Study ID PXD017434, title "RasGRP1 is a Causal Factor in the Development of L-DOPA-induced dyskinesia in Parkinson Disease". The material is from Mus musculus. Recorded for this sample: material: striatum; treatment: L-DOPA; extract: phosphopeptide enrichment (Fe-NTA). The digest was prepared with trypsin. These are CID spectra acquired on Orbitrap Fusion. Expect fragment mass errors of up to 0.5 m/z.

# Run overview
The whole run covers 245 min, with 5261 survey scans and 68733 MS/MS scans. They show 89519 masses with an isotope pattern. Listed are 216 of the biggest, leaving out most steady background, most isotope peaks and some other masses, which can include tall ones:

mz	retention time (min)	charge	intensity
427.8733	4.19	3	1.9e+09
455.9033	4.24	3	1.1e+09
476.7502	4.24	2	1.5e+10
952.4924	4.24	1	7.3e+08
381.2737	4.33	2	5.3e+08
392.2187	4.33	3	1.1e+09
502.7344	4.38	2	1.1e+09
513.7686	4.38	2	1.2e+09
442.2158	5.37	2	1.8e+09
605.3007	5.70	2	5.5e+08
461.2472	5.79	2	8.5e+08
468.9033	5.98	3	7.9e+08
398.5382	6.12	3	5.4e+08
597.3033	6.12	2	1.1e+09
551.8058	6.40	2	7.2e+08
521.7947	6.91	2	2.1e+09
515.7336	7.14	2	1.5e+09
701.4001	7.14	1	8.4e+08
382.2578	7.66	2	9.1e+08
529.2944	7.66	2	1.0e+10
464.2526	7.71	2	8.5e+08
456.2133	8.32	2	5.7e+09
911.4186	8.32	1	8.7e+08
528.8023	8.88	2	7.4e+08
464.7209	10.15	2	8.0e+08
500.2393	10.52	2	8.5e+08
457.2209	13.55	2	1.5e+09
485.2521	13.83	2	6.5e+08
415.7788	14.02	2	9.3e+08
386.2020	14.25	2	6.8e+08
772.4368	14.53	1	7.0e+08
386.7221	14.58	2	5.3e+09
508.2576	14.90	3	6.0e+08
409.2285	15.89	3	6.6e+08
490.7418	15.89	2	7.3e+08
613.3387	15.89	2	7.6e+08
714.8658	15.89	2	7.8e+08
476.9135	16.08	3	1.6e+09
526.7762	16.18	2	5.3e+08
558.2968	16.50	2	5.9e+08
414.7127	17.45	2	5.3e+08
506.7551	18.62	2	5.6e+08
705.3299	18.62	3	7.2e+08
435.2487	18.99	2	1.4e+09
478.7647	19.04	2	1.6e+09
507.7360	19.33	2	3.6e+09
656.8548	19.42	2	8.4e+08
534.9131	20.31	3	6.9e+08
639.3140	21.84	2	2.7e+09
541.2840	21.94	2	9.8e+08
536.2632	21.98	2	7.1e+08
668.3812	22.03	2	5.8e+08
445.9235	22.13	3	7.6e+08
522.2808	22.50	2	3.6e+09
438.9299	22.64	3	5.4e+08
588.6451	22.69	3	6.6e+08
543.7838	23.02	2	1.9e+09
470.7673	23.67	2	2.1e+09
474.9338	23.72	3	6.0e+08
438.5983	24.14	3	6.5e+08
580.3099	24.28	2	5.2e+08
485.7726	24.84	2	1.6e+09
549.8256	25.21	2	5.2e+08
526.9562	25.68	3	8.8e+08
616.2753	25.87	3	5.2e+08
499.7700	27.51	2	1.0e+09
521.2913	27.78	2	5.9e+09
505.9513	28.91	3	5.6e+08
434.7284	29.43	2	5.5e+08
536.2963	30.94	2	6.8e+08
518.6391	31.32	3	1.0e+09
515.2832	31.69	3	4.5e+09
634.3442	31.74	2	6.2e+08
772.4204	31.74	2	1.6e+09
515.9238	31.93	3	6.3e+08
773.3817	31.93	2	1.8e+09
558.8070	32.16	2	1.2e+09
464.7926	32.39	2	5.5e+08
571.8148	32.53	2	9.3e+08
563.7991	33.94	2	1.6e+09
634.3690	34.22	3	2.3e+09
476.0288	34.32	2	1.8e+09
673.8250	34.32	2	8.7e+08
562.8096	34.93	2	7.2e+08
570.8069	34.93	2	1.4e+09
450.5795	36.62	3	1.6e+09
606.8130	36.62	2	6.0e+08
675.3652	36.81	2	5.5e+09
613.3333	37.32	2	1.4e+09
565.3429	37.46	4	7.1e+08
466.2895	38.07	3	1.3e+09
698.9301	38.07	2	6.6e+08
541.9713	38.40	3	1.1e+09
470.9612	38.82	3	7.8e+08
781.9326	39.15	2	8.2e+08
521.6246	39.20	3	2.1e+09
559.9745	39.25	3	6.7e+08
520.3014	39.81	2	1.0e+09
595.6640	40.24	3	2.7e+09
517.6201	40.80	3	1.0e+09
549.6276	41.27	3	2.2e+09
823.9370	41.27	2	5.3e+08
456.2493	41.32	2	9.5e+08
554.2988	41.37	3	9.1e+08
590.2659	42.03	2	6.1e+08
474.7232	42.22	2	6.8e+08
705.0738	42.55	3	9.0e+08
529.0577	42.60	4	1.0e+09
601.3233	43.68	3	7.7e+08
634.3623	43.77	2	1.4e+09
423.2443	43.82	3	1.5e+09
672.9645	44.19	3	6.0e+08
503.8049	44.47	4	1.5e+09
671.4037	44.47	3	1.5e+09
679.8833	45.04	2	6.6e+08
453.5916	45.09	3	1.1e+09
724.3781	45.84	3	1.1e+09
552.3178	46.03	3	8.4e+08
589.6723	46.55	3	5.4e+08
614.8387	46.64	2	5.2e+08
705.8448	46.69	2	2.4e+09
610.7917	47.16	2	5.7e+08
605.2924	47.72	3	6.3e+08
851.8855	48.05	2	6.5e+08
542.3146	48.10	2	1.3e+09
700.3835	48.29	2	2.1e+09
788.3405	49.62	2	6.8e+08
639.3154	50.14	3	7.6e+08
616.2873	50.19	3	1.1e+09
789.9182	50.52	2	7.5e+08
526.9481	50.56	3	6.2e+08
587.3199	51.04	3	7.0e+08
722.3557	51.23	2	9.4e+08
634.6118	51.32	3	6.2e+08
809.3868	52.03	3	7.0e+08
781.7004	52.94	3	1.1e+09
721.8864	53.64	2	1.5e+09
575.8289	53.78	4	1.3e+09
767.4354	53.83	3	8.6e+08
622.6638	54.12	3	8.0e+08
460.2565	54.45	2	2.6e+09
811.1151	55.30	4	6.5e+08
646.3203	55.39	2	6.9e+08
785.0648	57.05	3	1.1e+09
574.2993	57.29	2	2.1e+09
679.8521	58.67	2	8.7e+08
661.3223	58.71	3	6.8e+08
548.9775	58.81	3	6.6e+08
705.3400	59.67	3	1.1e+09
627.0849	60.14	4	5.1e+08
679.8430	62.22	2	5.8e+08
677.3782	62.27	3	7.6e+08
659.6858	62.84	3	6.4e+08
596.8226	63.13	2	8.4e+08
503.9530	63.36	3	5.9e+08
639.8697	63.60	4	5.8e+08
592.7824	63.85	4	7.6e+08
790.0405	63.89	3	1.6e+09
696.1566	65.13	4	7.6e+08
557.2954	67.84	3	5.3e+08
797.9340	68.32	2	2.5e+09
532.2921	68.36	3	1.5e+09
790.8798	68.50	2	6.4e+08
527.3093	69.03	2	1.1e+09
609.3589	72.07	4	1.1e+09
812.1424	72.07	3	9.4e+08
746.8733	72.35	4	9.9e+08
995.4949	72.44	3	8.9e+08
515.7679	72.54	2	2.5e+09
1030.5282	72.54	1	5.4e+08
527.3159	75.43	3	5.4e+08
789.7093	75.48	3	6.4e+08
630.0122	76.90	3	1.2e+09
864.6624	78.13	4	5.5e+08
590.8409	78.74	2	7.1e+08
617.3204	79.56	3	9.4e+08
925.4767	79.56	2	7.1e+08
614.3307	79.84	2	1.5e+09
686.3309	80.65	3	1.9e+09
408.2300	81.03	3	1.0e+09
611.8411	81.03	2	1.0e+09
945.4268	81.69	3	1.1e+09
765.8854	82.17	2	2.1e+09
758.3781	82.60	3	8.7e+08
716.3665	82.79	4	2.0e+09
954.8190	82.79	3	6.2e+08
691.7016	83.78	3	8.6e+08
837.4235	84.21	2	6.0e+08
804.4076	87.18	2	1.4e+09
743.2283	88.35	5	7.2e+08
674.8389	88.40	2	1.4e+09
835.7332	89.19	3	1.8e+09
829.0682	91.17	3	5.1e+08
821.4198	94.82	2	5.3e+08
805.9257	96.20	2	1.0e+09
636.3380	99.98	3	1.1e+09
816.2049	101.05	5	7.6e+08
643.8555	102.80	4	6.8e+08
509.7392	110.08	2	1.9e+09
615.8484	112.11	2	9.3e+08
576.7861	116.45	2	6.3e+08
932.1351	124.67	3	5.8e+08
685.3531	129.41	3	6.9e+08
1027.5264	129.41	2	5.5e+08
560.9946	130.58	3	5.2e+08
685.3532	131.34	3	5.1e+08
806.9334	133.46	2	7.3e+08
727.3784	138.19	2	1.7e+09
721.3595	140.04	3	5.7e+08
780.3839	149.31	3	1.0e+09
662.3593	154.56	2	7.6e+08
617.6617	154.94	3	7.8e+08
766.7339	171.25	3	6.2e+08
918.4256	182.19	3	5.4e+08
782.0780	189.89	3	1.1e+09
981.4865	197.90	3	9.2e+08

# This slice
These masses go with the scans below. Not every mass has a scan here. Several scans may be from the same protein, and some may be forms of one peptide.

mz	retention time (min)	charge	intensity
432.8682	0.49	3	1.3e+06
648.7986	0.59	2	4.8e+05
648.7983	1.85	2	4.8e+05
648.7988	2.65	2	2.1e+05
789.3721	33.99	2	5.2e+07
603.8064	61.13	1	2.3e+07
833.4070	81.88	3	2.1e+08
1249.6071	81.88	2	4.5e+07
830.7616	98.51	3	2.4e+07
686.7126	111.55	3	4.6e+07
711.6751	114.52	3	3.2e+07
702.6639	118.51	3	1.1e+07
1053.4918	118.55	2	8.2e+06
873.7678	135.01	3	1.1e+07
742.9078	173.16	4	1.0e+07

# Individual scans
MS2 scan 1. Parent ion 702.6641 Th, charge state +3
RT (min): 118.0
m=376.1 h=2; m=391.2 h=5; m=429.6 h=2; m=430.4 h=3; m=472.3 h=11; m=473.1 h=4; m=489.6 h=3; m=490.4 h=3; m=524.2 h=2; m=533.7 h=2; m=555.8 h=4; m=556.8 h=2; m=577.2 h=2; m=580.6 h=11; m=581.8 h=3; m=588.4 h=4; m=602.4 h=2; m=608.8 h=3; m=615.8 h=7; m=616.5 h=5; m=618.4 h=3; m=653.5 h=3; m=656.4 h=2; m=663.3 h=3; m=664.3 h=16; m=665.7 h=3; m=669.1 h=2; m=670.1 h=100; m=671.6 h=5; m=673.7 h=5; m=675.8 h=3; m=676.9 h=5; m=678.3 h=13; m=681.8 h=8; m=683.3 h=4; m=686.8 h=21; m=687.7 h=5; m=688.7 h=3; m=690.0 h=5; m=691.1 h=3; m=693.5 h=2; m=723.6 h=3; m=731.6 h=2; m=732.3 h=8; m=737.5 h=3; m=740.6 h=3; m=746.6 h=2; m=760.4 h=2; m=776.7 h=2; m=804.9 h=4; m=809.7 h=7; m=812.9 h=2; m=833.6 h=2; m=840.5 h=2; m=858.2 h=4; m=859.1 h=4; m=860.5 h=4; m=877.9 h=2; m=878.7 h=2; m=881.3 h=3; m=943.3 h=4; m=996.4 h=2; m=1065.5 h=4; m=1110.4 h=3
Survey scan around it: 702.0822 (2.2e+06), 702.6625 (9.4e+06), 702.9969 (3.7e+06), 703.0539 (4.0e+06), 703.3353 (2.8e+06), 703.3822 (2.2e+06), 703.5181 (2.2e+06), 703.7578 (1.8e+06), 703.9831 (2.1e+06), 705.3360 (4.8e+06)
Peptide matches: {"(+229.16)-SSSGLATYS(+79.97)PPMGAVSER": 0.90}
Interpreted peaks:
prec-H3PO4³⁺: 670.1
y9²⁺ or y4-H2O: 472.3
y3: 391.2
y9: 943.3
b9-H3PO4: 1065.5
y6: 618.4
y10: 1110.4
b8: 996.4

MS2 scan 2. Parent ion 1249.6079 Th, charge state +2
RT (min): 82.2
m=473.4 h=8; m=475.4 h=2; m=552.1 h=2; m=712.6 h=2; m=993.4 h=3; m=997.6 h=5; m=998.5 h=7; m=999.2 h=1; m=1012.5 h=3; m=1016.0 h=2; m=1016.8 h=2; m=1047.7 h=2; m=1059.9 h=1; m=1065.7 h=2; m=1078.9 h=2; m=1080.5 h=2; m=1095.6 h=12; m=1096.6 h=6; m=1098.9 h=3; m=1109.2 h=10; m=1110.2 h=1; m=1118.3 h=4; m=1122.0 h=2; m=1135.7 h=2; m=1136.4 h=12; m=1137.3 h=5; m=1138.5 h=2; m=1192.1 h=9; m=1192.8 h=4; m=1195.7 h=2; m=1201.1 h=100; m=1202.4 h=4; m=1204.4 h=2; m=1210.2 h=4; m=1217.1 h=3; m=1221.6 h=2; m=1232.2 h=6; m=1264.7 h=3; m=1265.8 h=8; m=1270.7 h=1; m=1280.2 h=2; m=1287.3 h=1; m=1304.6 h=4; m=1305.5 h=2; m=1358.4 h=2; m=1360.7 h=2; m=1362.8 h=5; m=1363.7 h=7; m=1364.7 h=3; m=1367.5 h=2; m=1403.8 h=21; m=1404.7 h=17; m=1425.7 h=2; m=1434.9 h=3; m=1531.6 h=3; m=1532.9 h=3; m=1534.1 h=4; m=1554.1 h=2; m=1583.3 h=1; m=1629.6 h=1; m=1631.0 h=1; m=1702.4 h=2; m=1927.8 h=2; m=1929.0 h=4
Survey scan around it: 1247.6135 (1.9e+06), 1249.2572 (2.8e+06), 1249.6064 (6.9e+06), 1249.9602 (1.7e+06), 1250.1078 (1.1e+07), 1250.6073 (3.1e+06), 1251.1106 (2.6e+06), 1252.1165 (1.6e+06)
Peptide matches: {"(+229.16)-AETSESSGSAPAVPEASAS(+79.97)PK(+229.16)": 0.70, "(+229.16)-AETSESSGSAPAVPEAS(+79.97)ASPK(+229.16)": 0.20}
These differ only in where the modification sits.
Interpreted peaks for the first candidate:
prec-H3PO4²⁺: 1201.1
b13: 1403.8
b13 isotope: 1404.7
y8: 1095.6
y2: 473.4
y10: 1265.8
y7: 998.5
y11: 1362.8
y8-H3PO4: 997.6
b12: 1304.6
y11-H3PO4: 1264.7
b9-H2O: 1047.7
b9: 1065.7
b12 isotope: 1305.5

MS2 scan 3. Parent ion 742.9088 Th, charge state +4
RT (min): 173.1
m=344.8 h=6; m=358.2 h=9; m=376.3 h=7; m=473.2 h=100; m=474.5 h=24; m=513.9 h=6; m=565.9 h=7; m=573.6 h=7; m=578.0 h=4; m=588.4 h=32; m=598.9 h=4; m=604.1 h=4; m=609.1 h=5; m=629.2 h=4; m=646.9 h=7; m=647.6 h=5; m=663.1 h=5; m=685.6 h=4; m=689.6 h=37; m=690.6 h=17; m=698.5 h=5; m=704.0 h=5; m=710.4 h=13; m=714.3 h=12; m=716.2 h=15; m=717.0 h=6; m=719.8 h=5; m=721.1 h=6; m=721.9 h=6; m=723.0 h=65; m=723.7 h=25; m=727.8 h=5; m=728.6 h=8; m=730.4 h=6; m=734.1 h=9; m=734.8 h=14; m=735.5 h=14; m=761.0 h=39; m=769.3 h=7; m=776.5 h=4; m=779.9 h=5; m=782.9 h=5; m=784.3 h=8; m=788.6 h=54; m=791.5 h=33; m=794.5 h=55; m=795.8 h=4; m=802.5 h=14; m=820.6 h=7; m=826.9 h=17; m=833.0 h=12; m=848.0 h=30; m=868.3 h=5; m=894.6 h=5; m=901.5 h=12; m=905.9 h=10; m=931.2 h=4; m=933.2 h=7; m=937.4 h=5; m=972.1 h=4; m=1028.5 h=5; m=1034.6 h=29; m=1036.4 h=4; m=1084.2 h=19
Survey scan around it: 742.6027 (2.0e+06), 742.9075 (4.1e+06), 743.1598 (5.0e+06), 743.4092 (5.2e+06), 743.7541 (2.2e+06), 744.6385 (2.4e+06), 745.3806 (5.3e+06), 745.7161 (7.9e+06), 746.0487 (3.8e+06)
Peptide matches: {"(+229.16)-K(+229.16)VSVSES(+79.97)NVLLDEEVLTDPK(+229.16)": 0.50, "(+229.16)-K(+229.16)VSVS(+79.97)ESNVLLDEEVLTDPK(+229.16)": 0.30, "(+229.16)-K(+229.16)VS(+79.97)VSESNVLLDEEVLTDPK(+229.16)": 0.15}
These differ only in where the modification sits.
Interpreted peaks for the first candidate:
y2: 473.2
y4: 689.6
b10²⁺: 791.5
y3: 588.4
b11²⁺: 848.0
b14²⁺: 1034.6
b15²⁺: 1084.2
y4 isotope: 690.6
y5: 802.5
b9²⁺: 734.8
y6: 901.5
b12²⁺: 905.9
y1-H2O: 358.2
y1: 376.3

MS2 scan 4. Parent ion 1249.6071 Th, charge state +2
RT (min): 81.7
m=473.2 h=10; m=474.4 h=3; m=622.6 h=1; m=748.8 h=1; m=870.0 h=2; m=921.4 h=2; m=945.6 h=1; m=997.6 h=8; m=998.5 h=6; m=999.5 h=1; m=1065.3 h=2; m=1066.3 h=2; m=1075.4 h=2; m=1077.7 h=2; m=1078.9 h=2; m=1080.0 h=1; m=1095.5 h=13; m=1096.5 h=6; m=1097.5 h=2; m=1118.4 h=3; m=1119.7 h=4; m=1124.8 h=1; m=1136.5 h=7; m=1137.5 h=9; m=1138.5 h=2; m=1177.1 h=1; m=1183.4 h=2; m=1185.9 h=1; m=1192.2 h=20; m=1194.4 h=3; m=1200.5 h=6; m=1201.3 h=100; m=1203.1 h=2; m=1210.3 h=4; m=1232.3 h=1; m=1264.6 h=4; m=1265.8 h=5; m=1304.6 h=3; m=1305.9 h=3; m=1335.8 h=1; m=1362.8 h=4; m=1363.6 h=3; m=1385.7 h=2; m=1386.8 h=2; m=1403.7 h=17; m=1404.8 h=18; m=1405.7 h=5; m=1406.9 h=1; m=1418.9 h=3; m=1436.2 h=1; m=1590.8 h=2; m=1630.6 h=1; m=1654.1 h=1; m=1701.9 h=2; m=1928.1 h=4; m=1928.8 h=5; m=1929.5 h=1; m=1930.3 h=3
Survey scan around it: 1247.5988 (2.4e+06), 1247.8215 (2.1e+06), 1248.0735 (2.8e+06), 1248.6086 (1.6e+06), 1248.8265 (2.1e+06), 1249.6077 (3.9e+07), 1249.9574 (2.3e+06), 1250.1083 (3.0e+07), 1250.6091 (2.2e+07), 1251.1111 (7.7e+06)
Peptide matches: {"(+229.16)-AETSESSGSAPAVPEASAS(+79.97)PK(+229.16)": 0.75, "(+229.16)-AETSESSGSAPAVPEAS(+79.97)ASPK(+229.16)": 0.15}
These differ only in where the modification sits.
Interpreted peaks for the first candidate:
b13 isotope: 1404.8
b13: 1403.7
y8: 1095.5
y2: 473.2
y8-H3PO4: 997.6
b10: 1136.5
y7: 998.5
b19-H3PO4: 1928.1
y11-H3PO4: 1264.6
b10-H2O: 1118.4
b12: 1304.6
y2 isotope: 474.4
b7: 921.4
b13-H2O: 1385.7
b13-H2O isotope: 1386.8
y7 isotope: 999.5

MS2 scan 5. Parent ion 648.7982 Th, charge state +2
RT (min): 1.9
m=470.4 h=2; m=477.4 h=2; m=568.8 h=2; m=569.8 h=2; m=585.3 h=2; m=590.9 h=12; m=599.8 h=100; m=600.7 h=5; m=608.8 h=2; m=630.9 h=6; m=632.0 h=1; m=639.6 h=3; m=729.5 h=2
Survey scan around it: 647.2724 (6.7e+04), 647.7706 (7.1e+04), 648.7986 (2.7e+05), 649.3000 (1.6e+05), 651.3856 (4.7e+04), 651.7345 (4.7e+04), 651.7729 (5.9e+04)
Peptide matches: {"(+229.16)-AASGS(+79.97)GSTHGR": 0.20, "(+229.16)-AASGSGS(+79.97)THGR": 0.20, "(+229.16)-AAS(+79.97)GSGSTHGR": 0.15, "something else": 0.45}
These differ only in where the modification sits.
Interpreted peaks for the first candidate:
prec-H3PO4²⁺: 599.8
b7-H3PO4: 729.5
b5-H3PO4: 585.3

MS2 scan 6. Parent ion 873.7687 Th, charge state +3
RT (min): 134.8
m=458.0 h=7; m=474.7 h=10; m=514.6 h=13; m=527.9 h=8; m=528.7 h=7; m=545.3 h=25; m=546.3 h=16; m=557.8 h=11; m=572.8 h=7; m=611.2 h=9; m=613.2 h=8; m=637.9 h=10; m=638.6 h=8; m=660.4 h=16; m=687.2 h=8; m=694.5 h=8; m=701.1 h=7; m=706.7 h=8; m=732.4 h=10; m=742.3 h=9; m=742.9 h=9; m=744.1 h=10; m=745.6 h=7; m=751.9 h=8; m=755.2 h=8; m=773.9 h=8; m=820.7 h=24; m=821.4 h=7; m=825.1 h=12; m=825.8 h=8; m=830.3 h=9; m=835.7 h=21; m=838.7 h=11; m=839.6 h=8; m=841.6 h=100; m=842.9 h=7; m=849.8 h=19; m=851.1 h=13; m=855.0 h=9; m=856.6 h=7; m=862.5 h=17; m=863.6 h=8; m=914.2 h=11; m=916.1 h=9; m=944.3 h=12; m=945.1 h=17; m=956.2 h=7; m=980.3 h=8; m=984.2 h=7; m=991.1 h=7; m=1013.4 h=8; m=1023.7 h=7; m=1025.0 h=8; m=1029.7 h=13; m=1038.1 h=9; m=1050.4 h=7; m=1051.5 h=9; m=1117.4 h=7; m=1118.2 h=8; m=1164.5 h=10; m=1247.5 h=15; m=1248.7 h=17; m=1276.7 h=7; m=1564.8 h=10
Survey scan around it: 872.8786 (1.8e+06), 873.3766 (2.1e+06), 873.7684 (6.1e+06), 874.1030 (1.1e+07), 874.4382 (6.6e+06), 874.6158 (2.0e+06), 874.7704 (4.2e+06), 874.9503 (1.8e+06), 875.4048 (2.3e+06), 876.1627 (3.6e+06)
Peptide matches: {"(+229.16)-K(+229.16)GSMIS(+79.97)VMSSEGNIDSPVSR": 0.75, "(+229.16)-K(+229.16)GS(+79.97)MISVMSSEGNIDSPVSR": 0.10, "something else": 0.15}
These differ only in where the modification sits.
Interpreted peaks for the first candidate:
y5: 545.3
b4: 862.5
y17²⁺: 945.1
y6: 660.4
y12: 1247.5
b11²⁺: 838.7
b8-H3PO4²⁺: 637.9
b15²⁺: 1038.1
b10²⁺ or y15-H3PO4²⁺: 773.9
b4 isotope: 863.6

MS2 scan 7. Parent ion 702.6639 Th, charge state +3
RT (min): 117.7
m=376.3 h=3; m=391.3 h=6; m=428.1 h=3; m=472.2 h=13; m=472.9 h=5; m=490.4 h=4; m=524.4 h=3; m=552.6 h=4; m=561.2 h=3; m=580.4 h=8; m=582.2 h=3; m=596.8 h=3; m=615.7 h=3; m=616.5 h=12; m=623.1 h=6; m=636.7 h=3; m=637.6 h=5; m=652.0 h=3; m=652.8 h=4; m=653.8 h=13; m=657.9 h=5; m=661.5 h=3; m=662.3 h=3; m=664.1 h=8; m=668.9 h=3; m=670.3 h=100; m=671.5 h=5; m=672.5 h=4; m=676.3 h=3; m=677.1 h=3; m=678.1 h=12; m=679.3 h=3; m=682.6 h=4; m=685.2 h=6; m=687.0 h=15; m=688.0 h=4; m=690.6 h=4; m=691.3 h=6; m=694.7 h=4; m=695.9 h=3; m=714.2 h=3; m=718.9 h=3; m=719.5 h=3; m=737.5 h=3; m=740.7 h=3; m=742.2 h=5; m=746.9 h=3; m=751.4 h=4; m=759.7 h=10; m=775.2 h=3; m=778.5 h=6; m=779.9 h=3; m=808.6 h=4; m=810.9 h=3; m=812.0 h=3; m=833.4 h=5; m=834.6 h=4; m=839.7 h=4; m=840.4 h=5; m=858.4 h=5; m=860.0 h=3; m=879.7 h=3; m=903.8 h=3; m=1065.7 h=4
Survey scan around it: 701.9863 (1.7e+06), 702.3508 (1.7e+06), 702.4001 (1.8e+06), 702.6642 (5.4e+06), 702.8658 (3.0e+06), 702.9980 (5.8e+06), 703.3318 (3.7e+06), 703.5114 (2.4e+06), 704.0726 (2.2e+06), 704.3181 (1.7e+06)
Peptide matches: {"(+229.16)-SSSGLATYS(+79.97)PPMGAVSER": 0.90}
Interpreted peaks:
prec-H3PO4³⁺: 670.3
y9²⁺ or y4-H2O: 472.2
y15-H3PO4²⁺: 759.7
y3: 391.3
b7: 833.4
y4: 490.4
b9-H3PO4: 1065.7
b7 isotope: 834.6
b5: 661.5
a2: 376.3

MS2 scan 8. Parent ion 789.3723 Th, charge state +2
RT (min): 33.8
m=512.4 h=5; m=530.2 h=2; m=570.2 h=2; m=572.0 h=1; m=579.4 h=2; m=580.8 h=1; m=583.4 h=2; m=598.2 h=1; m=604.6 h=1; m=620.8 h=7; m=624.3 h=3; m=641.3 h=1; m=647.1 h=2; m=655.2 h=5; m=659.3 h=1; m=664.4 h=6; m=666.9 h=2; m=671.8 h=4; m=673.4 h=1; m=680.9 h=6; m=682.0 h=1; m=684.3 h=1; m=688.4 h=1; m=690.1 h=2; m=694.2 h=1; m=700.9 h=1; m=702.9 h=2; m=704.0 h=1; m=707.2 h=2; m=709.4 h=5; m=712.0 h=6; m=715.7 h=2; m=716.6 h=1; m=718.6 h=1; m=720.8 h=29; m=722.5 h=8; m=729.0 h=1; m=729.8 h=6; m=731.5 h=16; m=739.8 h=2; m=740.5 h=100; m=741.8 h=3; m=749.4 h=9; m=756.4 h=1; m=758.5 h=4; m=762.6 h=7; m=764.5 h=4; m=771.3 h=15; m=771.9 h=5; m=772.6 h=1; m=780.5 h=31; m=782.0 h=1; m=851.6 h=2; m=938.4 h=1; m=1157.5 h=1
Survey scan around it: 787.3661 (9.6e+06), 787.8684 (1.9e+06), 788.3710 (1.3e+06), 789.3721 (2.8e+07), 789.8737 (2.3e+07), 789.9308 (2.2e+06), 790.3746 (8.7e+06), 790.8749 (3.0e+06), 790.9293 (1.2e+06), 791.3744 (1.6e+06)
Peptide matches: {"(+229.16)-RGS(+79.97)ATSSSNTSLT": 0.50, "(+229.16)-RGSAT(+79.97)SSSNTSLT": 0.35, "(+229.16)-RGSATS(+79.97)SSNTSLT": 0.10}
These differ only in where the modification sits.
Interpreted peaks for the first candidate:
prec-H3PO4²⁺: 740.5
prec-H2O²⁺: 780.5
b12-H2O²⁺: 720.8
b6-H3PO4: 771.3
b12-H3PO4²⁺: 680.9
b4-NH3: 664.4
y7: 709.4
b3-H3PO4: 512.4
b5-H2O: 764.5
b11-H3PO4²⁺: 624.3
b6-H2O: 851.6
b4-H3PO4: 583.4
b5-H3PO4: 684.3

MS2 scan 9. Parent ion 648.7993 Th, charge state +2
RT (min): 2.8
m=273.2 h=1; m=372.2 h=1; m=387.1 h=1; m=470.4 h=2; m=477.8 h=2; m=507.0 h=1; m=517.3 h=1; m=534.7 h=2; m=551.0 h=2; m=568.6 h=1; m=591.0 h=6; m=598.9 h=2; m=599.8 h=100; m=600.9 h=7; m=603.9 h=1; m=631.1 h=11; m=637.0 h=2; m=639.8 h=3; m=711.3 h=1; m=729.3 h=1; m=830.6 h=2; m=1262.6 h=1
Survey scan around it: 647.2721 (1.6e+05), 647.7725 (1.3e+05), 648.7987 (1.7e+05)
Peptide matches: {"(+229.16)-AASGSGS(+79.97)THGR": 0.45, "(+229.16)-AASGS(+79.97)GSTHGR": 0.20, "(+229.16)-AAS(+79.97)GSGSTHGR": 0.20, "something else": 0.15}
These differ only in where the modification sits.
Interpreted peaks for the first candidate:
prec-H3PO4²⁺: 599.8
prec-H2O²⁺: 639.8
b8-H3PO4: 830.6
b7-H3PO4: 729.3

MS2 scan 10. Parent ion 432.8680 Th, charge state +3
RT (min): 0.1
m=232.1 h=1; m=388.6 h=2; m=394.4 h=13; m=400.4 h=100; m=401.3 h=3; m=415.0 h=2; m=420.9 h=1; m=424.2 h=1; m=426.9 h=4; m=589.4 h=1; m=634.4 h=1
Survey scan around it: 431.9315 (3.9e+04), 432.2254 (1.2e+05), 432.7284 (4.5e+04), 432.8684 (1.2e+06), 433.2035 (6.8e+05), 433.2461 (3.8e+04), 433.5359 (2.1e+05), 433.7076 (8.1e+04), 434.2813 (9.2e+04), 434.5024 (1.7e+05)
Peptide matches: {"(+229.16)-AASGSGS(+79.97)THGR": 0.15, "(+229.16)-AAS(+79.97)GSGSTHGR": 0.15, "(+229.16)-AASGS(+79.97)GSTHGR": 0.15, "(+229.16)-AASGSGST(+79.97)HGR": 0.10, "something else": 0.45}
These differ only in where the modification sits.
Interpreted peaks for the first candidate:
prec-H3PO4³⁺: 400.4
prec-H2O³⁺: 426.9
y2: 232.1

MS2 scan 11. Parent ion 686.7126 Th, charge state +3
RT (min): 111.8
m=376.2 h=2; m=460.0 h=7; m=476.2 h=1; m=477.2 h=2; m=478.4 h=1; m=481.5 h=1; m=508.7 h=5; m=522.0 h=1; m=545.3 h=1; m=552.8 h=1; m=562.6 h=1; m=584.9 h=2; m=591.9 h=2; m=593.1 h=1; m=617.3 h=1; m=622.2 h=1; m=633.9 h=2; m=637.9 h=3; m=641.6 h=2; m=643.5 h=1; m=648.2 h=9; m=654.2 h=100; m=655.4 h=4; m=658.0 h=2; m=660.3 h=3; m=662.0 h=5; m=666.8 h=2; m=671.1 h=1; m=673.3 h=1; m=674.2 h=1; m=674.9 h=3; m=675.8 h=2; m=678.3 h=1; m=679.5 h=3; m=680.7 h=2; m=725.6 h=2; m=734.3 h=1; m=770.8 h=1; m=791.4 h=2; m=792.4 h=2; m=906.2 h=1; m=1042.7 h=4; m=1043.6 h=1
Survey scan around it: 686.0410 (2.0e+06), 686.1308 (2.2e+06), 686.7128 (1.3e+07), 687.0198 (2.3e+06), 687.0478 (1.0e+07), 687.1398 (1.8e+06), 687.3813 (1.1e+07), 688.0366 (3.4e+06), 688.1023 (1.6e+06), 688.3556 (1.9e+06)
Peptide matches: {"(+229.16)-K(+229.16)S(+79.97)FDHLISDTK(+229.16)": 0.99}
Interpreted peaks:
prec-H3PO4³⁺: 654.2
b4-H3PO4²⁺: 460.0
b4²⁺: 508.7
y7: 1042.7
y4: 679.5
y2: 477.2
b7-H3PO4²⁺: 641.6
y1: 376.2
y5: 792.4
b9²⁺: 791.4
y7 isotope: 1043.6
y2 isotope: 478.4

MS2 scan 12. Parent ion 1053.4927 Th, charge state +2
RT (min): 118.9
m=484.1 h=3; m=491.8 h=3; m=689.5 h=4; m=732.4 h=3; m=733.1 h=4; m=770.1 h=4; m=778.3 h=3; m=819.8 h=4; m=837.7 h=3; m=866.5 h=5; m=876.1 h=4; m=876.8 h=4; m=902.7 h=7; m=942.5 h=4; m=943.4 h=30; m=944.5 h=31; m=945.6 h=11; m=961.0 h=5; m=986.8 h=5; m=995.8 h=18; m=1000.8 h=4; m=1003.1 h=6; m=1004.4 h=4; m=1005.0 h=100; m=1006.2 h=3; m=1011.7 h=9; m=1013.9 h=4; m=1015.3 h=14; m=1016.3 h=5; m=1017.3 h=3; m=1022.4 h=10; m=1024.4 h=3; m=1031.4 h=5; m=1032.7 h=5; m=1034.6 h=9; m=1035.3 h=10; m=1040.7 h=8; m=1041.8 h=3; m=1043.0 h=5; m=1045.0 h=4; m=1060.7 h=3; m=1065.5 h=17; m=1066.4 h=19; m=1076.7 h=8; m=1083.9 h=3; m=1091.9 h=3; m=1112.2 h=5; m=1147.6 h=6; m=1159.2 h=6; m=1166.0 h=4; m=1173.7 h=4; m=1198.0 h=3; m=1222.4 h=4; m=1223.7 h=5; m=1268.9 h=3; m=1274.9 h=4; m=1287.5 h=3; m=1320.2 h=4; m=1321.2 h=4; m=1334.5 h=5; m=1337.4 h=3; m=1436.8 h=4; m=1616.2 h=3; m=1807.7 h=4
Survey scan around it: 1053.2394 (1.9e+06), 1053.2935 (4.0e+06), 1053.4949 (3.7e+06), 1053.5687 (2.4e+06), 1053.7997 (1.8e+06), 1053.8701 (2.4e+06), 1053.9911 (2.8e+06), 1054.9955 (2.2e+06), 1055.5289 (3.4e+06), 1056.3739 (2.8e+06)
Peptide matches: {"(+229.16)-SSSGLATYS(+79.97)PPMGAVSER": 0.30, "(+229.16)-SSSGLAT(+79.97)YSPPMGAVSER": 0.20, "something else": 0.50}
These differ only in where the modification sits.
Interpreted peaks for the first candidate:
y9: 943.4
b9-H3PO4: 1065.5

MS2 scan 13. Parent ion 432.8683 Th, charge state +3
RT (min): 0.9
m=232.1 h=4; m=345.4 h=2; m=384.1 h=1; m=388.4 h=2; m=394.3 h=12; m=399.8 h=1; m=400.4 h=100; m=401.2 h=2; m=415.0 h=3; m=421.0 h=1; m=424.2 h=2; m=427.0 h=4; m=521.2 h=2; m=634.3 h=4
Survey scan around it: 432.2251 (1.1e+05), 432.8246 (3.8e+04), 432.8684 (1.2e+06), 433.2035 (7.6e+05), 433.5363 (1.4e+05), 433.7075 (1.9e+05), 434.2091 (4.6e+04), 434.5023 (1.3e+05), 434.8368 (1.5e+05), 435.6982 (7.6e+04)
Peptide matches: {"(+229.16)-AASGSGS(+79.97)THGR": 0.15, "(+229.16)-AAS(+79.97)GSGSTHGR": 0.15, "(+229.16)-AASGS(+79.97)GSTHGR": 0.15, "(+229.16)-AASGSGST(+79.97)HGR": 0.10, "something else": 0.45}
These differ only in where the modification sits.
Interpreted peaks for the first candidate:
prec-H3PO4³⁺: 400.4
y2: 232.1
prec-H2O³⁺: 427.0

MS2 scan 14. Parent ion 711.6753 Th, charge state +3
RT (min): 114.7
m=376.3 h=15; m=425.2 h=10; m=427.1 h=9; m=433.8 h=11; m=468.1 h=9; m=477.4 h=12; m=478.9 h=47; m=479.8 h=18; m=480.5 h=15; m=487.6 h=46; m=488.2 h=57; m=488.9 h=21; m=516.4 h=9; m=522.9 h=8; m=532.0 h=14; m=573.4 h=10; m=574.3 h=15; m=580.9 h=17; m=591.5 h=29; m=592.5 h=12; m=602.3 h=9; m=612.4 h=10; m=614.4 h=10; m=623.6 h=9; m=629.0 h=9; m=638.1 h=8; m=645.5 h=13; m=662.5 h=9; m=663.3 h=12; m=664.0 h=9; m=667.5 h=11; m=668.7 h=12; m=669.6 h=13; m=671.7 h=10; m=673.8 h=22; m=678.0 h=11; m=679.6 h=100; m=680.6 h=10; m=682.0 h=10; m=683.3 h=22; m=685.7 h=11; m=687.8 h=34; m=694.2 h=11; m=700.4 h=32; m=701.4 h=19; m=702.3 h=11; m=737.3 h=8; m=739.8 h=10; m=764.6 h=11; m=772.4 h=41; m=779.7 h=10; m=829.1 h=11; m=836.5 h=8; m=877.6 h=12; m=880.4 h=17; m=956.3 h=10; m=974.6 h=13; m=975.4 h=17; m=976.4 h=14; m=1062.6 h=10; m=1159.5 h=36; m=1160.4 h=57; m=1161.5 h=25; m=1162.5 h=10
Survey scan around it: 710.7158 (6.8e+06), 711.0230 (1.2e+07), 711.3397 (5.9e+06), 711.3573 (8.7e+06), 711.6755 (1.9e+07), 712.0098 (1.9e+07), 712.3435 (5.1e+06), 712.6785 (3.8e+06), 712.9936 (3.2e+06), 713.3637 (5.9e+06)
Peptide matches: {"(+229.16)-SMS(+79.97)LDMGQPSQANTK(+229.16)": 0.80, "(+229.16)-S(+79.97)MSLDMGQPSQANTK(+229.16)": 0.15}
These differ only in where the modification sits.
Interpreted peaks for the first candidate:
y7²⁺: 488.2
b8 or y9: 1159.5
b11-H3PO4²⁺: 687.8
y3: 591.5
y1: 376.3
y3-NH3: 574.3
y7: 974.6
y3 isotope: 592.5
y6: 877.6
y2: 477.4
b13²⁺: 829.1
y3-H2O: 573.4
b7²⁺: 516.4
b9²⁺: 629.0
y4: 662.5

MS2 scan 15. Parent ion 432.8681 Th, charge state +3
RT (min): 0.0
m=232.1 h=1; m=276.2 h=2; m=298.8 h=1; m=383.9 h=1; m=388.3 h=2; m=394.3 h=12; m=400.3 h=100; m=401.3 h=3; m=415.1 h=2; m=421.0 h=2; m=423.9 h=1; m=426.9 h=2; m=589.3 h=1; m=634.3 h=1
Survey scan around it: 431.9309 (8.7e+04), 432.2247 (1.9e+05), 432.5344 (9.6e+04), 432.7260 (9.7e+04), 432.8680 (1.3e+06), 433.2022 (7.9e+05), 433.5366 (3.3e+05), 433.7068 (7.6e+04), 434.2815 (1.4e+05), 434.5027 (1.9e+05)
Peptide matches: {"(+229.16)-AASGSGS(+79.97)THGR": 0.25, "(+229.16)-AASGSGST(+79.97)HGR": 0.15, "(+229.16)-AAS(+79.97)GSGSTHGR": 0.10, "(+229.16)-AASGS(+79.97)GSTHGR": 0.10, "something else": 0.40}
These differ only in where the modification sits.
Interpreted peaks for the first candidate:
prec-H3PO4³⁺: 400.3
prec-H2O³⁺: 426.9

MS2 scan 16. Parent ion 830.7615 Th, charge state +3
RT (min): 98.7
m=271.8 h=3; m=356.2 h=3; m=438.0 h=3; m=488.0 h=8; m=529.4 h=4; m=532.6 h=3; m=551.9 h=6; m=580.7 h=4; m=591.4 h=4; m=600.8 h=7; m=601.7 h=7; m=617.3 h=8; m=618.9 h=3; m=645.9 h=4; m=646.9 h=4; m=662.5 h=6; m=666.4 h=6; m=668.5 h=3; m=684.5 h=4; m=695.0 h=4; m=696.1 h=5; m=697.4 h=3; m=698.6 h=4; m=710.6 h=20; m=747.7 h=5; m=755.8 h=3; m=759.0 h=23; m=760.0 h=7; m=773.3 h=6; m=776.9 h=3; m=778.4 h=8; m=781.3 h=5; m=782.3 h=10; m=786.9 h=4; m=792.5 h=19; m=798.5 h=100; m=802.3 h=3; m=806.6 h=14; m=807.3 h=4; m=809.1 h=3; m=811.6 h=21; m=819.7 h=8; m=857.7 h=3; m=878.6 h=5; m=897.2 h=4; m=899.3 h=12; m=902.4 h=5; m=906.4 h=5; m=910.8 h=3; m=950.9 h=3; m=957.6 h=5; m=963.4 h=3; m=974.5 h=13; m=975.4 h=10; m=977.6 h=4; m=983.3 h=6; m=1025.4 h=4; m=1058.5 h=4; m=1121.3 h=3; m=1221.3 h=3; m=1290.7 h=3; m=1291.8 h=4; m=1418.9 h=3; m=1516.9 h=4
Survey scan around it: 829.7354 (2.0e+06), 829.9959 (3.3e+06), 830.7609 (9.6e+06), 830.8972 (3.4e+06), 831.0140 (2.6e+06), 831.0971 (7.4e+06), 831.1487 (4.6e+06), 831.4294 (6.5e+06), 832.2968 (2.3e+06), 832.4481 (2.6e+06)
Peptide matches: {"(+229.16)-K(+229.16)SMS(+79.97)LDMGQPSQANTK(+229.16)": 0.60, "(+229.16)-K(+229.16)S(+79.97)MSLDMGQPSQANTK(+229.16)": 0.35}
These differ only in where the modification sits.
Interpreted peaks for the first candidate:
prec-H3PO4³⁺: 798.5
b9²⁺: 759.0
y7: 974.5
y7 isotope: 975.4
b7-H3PO4²⁺: 617.3
y7²⁺: 488.0
y4: 662.5
b7²⁺: 666.4
y3: 591.4
b9: 1516.9
b9-H3PO4: 1418.9
b4-H3PO4²⁺: 438.0

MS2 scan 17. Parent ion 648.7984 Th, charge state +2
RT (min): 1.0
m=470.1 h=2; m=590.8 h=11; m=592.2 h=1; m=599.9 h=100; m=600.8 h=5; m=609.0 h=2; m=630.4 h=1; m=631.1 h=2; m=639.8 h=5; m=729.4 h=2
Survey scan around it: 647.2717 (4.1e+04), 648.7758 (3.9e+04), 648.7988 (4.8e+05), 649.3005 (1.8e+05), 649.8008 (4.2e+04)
Peptide matches: {"(+229.16)-AASGSGS(+79.97)THGR": 0.20, "(+229.16)-AASGS(+79.97)GSTHGR": 0.20, "(+229.16)-AAS(+79.97)GSGSTHGR": 0.15, "something else": 0.45}
These differ only in where the modification sits.
Interpreted peaks for the first candidate:
prec-H3PO4²⁺: 599.9
prec-H2O²⁺: 639.8
b7-H3PO4: 729.4

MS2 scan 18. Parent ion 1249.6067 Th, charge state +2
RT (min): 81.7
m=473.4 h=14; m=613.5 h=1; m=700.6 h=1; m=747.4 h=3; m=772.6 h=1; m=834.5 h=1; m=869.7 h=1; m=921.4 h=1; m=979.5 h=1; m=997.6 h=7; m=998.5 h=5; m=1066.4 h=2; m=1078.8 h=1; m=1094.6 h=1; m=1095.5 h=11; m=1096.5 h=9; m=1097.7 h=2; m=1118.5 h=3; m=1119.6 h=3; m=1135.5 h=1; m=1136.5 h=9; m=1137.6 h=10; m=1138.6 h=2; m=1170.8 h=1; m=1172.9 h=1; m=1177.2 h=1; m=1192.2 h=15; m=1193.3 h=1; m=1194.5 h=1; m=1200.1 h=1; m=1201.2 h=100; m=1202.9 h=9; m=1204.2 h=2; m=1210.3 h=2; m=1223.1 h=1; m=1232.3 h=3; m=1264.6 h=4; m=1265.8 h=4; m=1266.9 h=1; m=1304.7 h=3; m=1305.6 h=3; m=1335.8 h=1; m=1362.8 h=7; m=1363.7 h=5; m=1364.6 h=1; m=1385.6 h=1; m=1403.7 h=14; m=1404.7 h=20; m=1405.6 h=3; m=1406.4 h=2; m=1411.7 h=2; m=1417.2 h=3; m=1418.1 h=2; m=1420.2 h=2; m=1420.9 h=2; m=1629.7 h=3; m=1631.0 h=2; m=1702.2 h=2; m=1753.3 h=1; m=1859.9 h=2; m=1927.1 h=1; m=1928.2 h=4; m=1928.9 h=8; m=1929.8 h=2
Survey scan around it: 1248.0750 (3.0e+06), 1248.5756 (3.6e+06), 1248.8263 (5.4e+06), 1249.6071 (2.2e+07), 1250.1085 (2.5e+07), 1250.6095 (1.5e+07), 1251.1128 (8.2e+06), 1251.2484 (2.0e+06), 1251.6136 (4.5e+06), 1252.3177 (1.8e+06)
Peptide matches: {"(+229.16)-AETSESSGSAPAVPEASAS(+79.97)PK(+229.16)": 0.95, "(+229.16)-AETSESSGSAPAVPEAS(+79.97)ASPK(+229.16)": 0.05}
These differ only in where the modification sits.
Interpreted peaks for the first candidate:
y2: 473.4
b13: 1403.7
y8: 1095.5
b10: 1136.5
y8 isotope: 1096.5
y8-H3PO4: 997.6
y11: 1362.8
y7: 998.5
y11 isotope: 1363.7
y11-H3PO4: 1264.6
b12: 1304.7
b10-H2O: 1118.5
b12 isotope: 1305.6
b15: 1629.7
b5: 747.4
b10-H2O isotope: 1119.6
y12-H3PO4: 1335.8
y4-H3PO4: 613.5

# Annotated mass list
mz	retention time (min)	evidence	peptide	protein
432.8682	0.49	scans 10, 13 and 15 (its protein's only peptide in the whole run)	(+229.16)-AASGSGS(+79.97)THGR (only a guess)	Kcnt1, if the peptide is right (rests on one peptide)
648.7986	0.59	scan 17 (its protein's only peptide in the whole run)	(+229.16)-AASGSGS(+79.97)THGR (only a guess)	Kcnt1, if the peptide is right (rests on one peptide)
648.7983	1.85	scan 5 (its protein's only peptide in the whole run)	(+229.16)-AASGS(+79.97)GSTHGR (only a guess)	Kcnt1, if the peptide is right (rests on one peptide)
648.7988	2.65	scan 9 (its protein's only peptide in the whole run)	(+229.16)-AASGSGS(+79.97)THGR (site uncertain)	Kcnt1 (rests on one peptide)
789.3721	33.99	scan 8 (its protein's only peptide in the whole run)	(+229.16)-RGS(+79.97)ATSSSNTSLT (site uncertain)	Fsd1 (rests on one peptide)
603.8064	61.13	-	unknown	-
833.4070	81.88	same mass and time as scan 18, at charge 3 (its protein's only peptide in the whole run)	(+229.16)-AETSESSGSAPAVPEASAS(+79.97)PK(+229.16) (site uncertain)	Mecp2 (rests on one peptide)
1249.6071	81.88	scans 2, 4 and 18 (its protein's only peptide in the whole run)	(+229.16)-AETSESSGSAPAVPEASAS(+79.97)PK(+229.16) (site uncertain)	Mecp2 (rests on one peptide)
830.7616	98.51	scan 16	(+229.16)-K(+229.16)SMS(+79.97)LDMGQPSQANTK(+229.16) (site uncertain)	Nf1
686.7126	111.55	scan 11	(+229.16)-K(+229.16)S(+79.97)FDHLISDTK(+229.16)	Nf1
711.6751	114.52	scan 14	(+229.16)-SMS(+79.97)LDMGQPSQANTK(+229.16) (site uncertain)	Nf1
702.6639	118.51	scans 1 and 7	(+229.16)-SSSGLATYS(+79.97)PPMGAVSER	Nf1
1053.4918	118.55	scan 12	(+229.16)-SSSGLATYS(+79.97)PPMGAVSER (only a guess)	Nf1, if the peptide is right
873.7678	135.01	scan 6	(+229.16)-K(+229.16)GSMIS(+79.97)VMSSEGNIDSPVSR (site uncertain)	Nf1
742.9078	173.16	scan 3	(+229.16)-K(+229.16)VSVSES(+79.97)NVLLDEEVLTDPK(+229.16) (site uncertain)	Nf1

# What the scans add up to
- Scans 1, 3, 6, 7, 11, 14 and 16: 6 peptides of Neurofibromin (Nf1, Q04690). These scans cover residues 858-895, 2522-2537, 2544-2554 and 2597-2616 of its 2841 residues. Scan 12 may belong here too.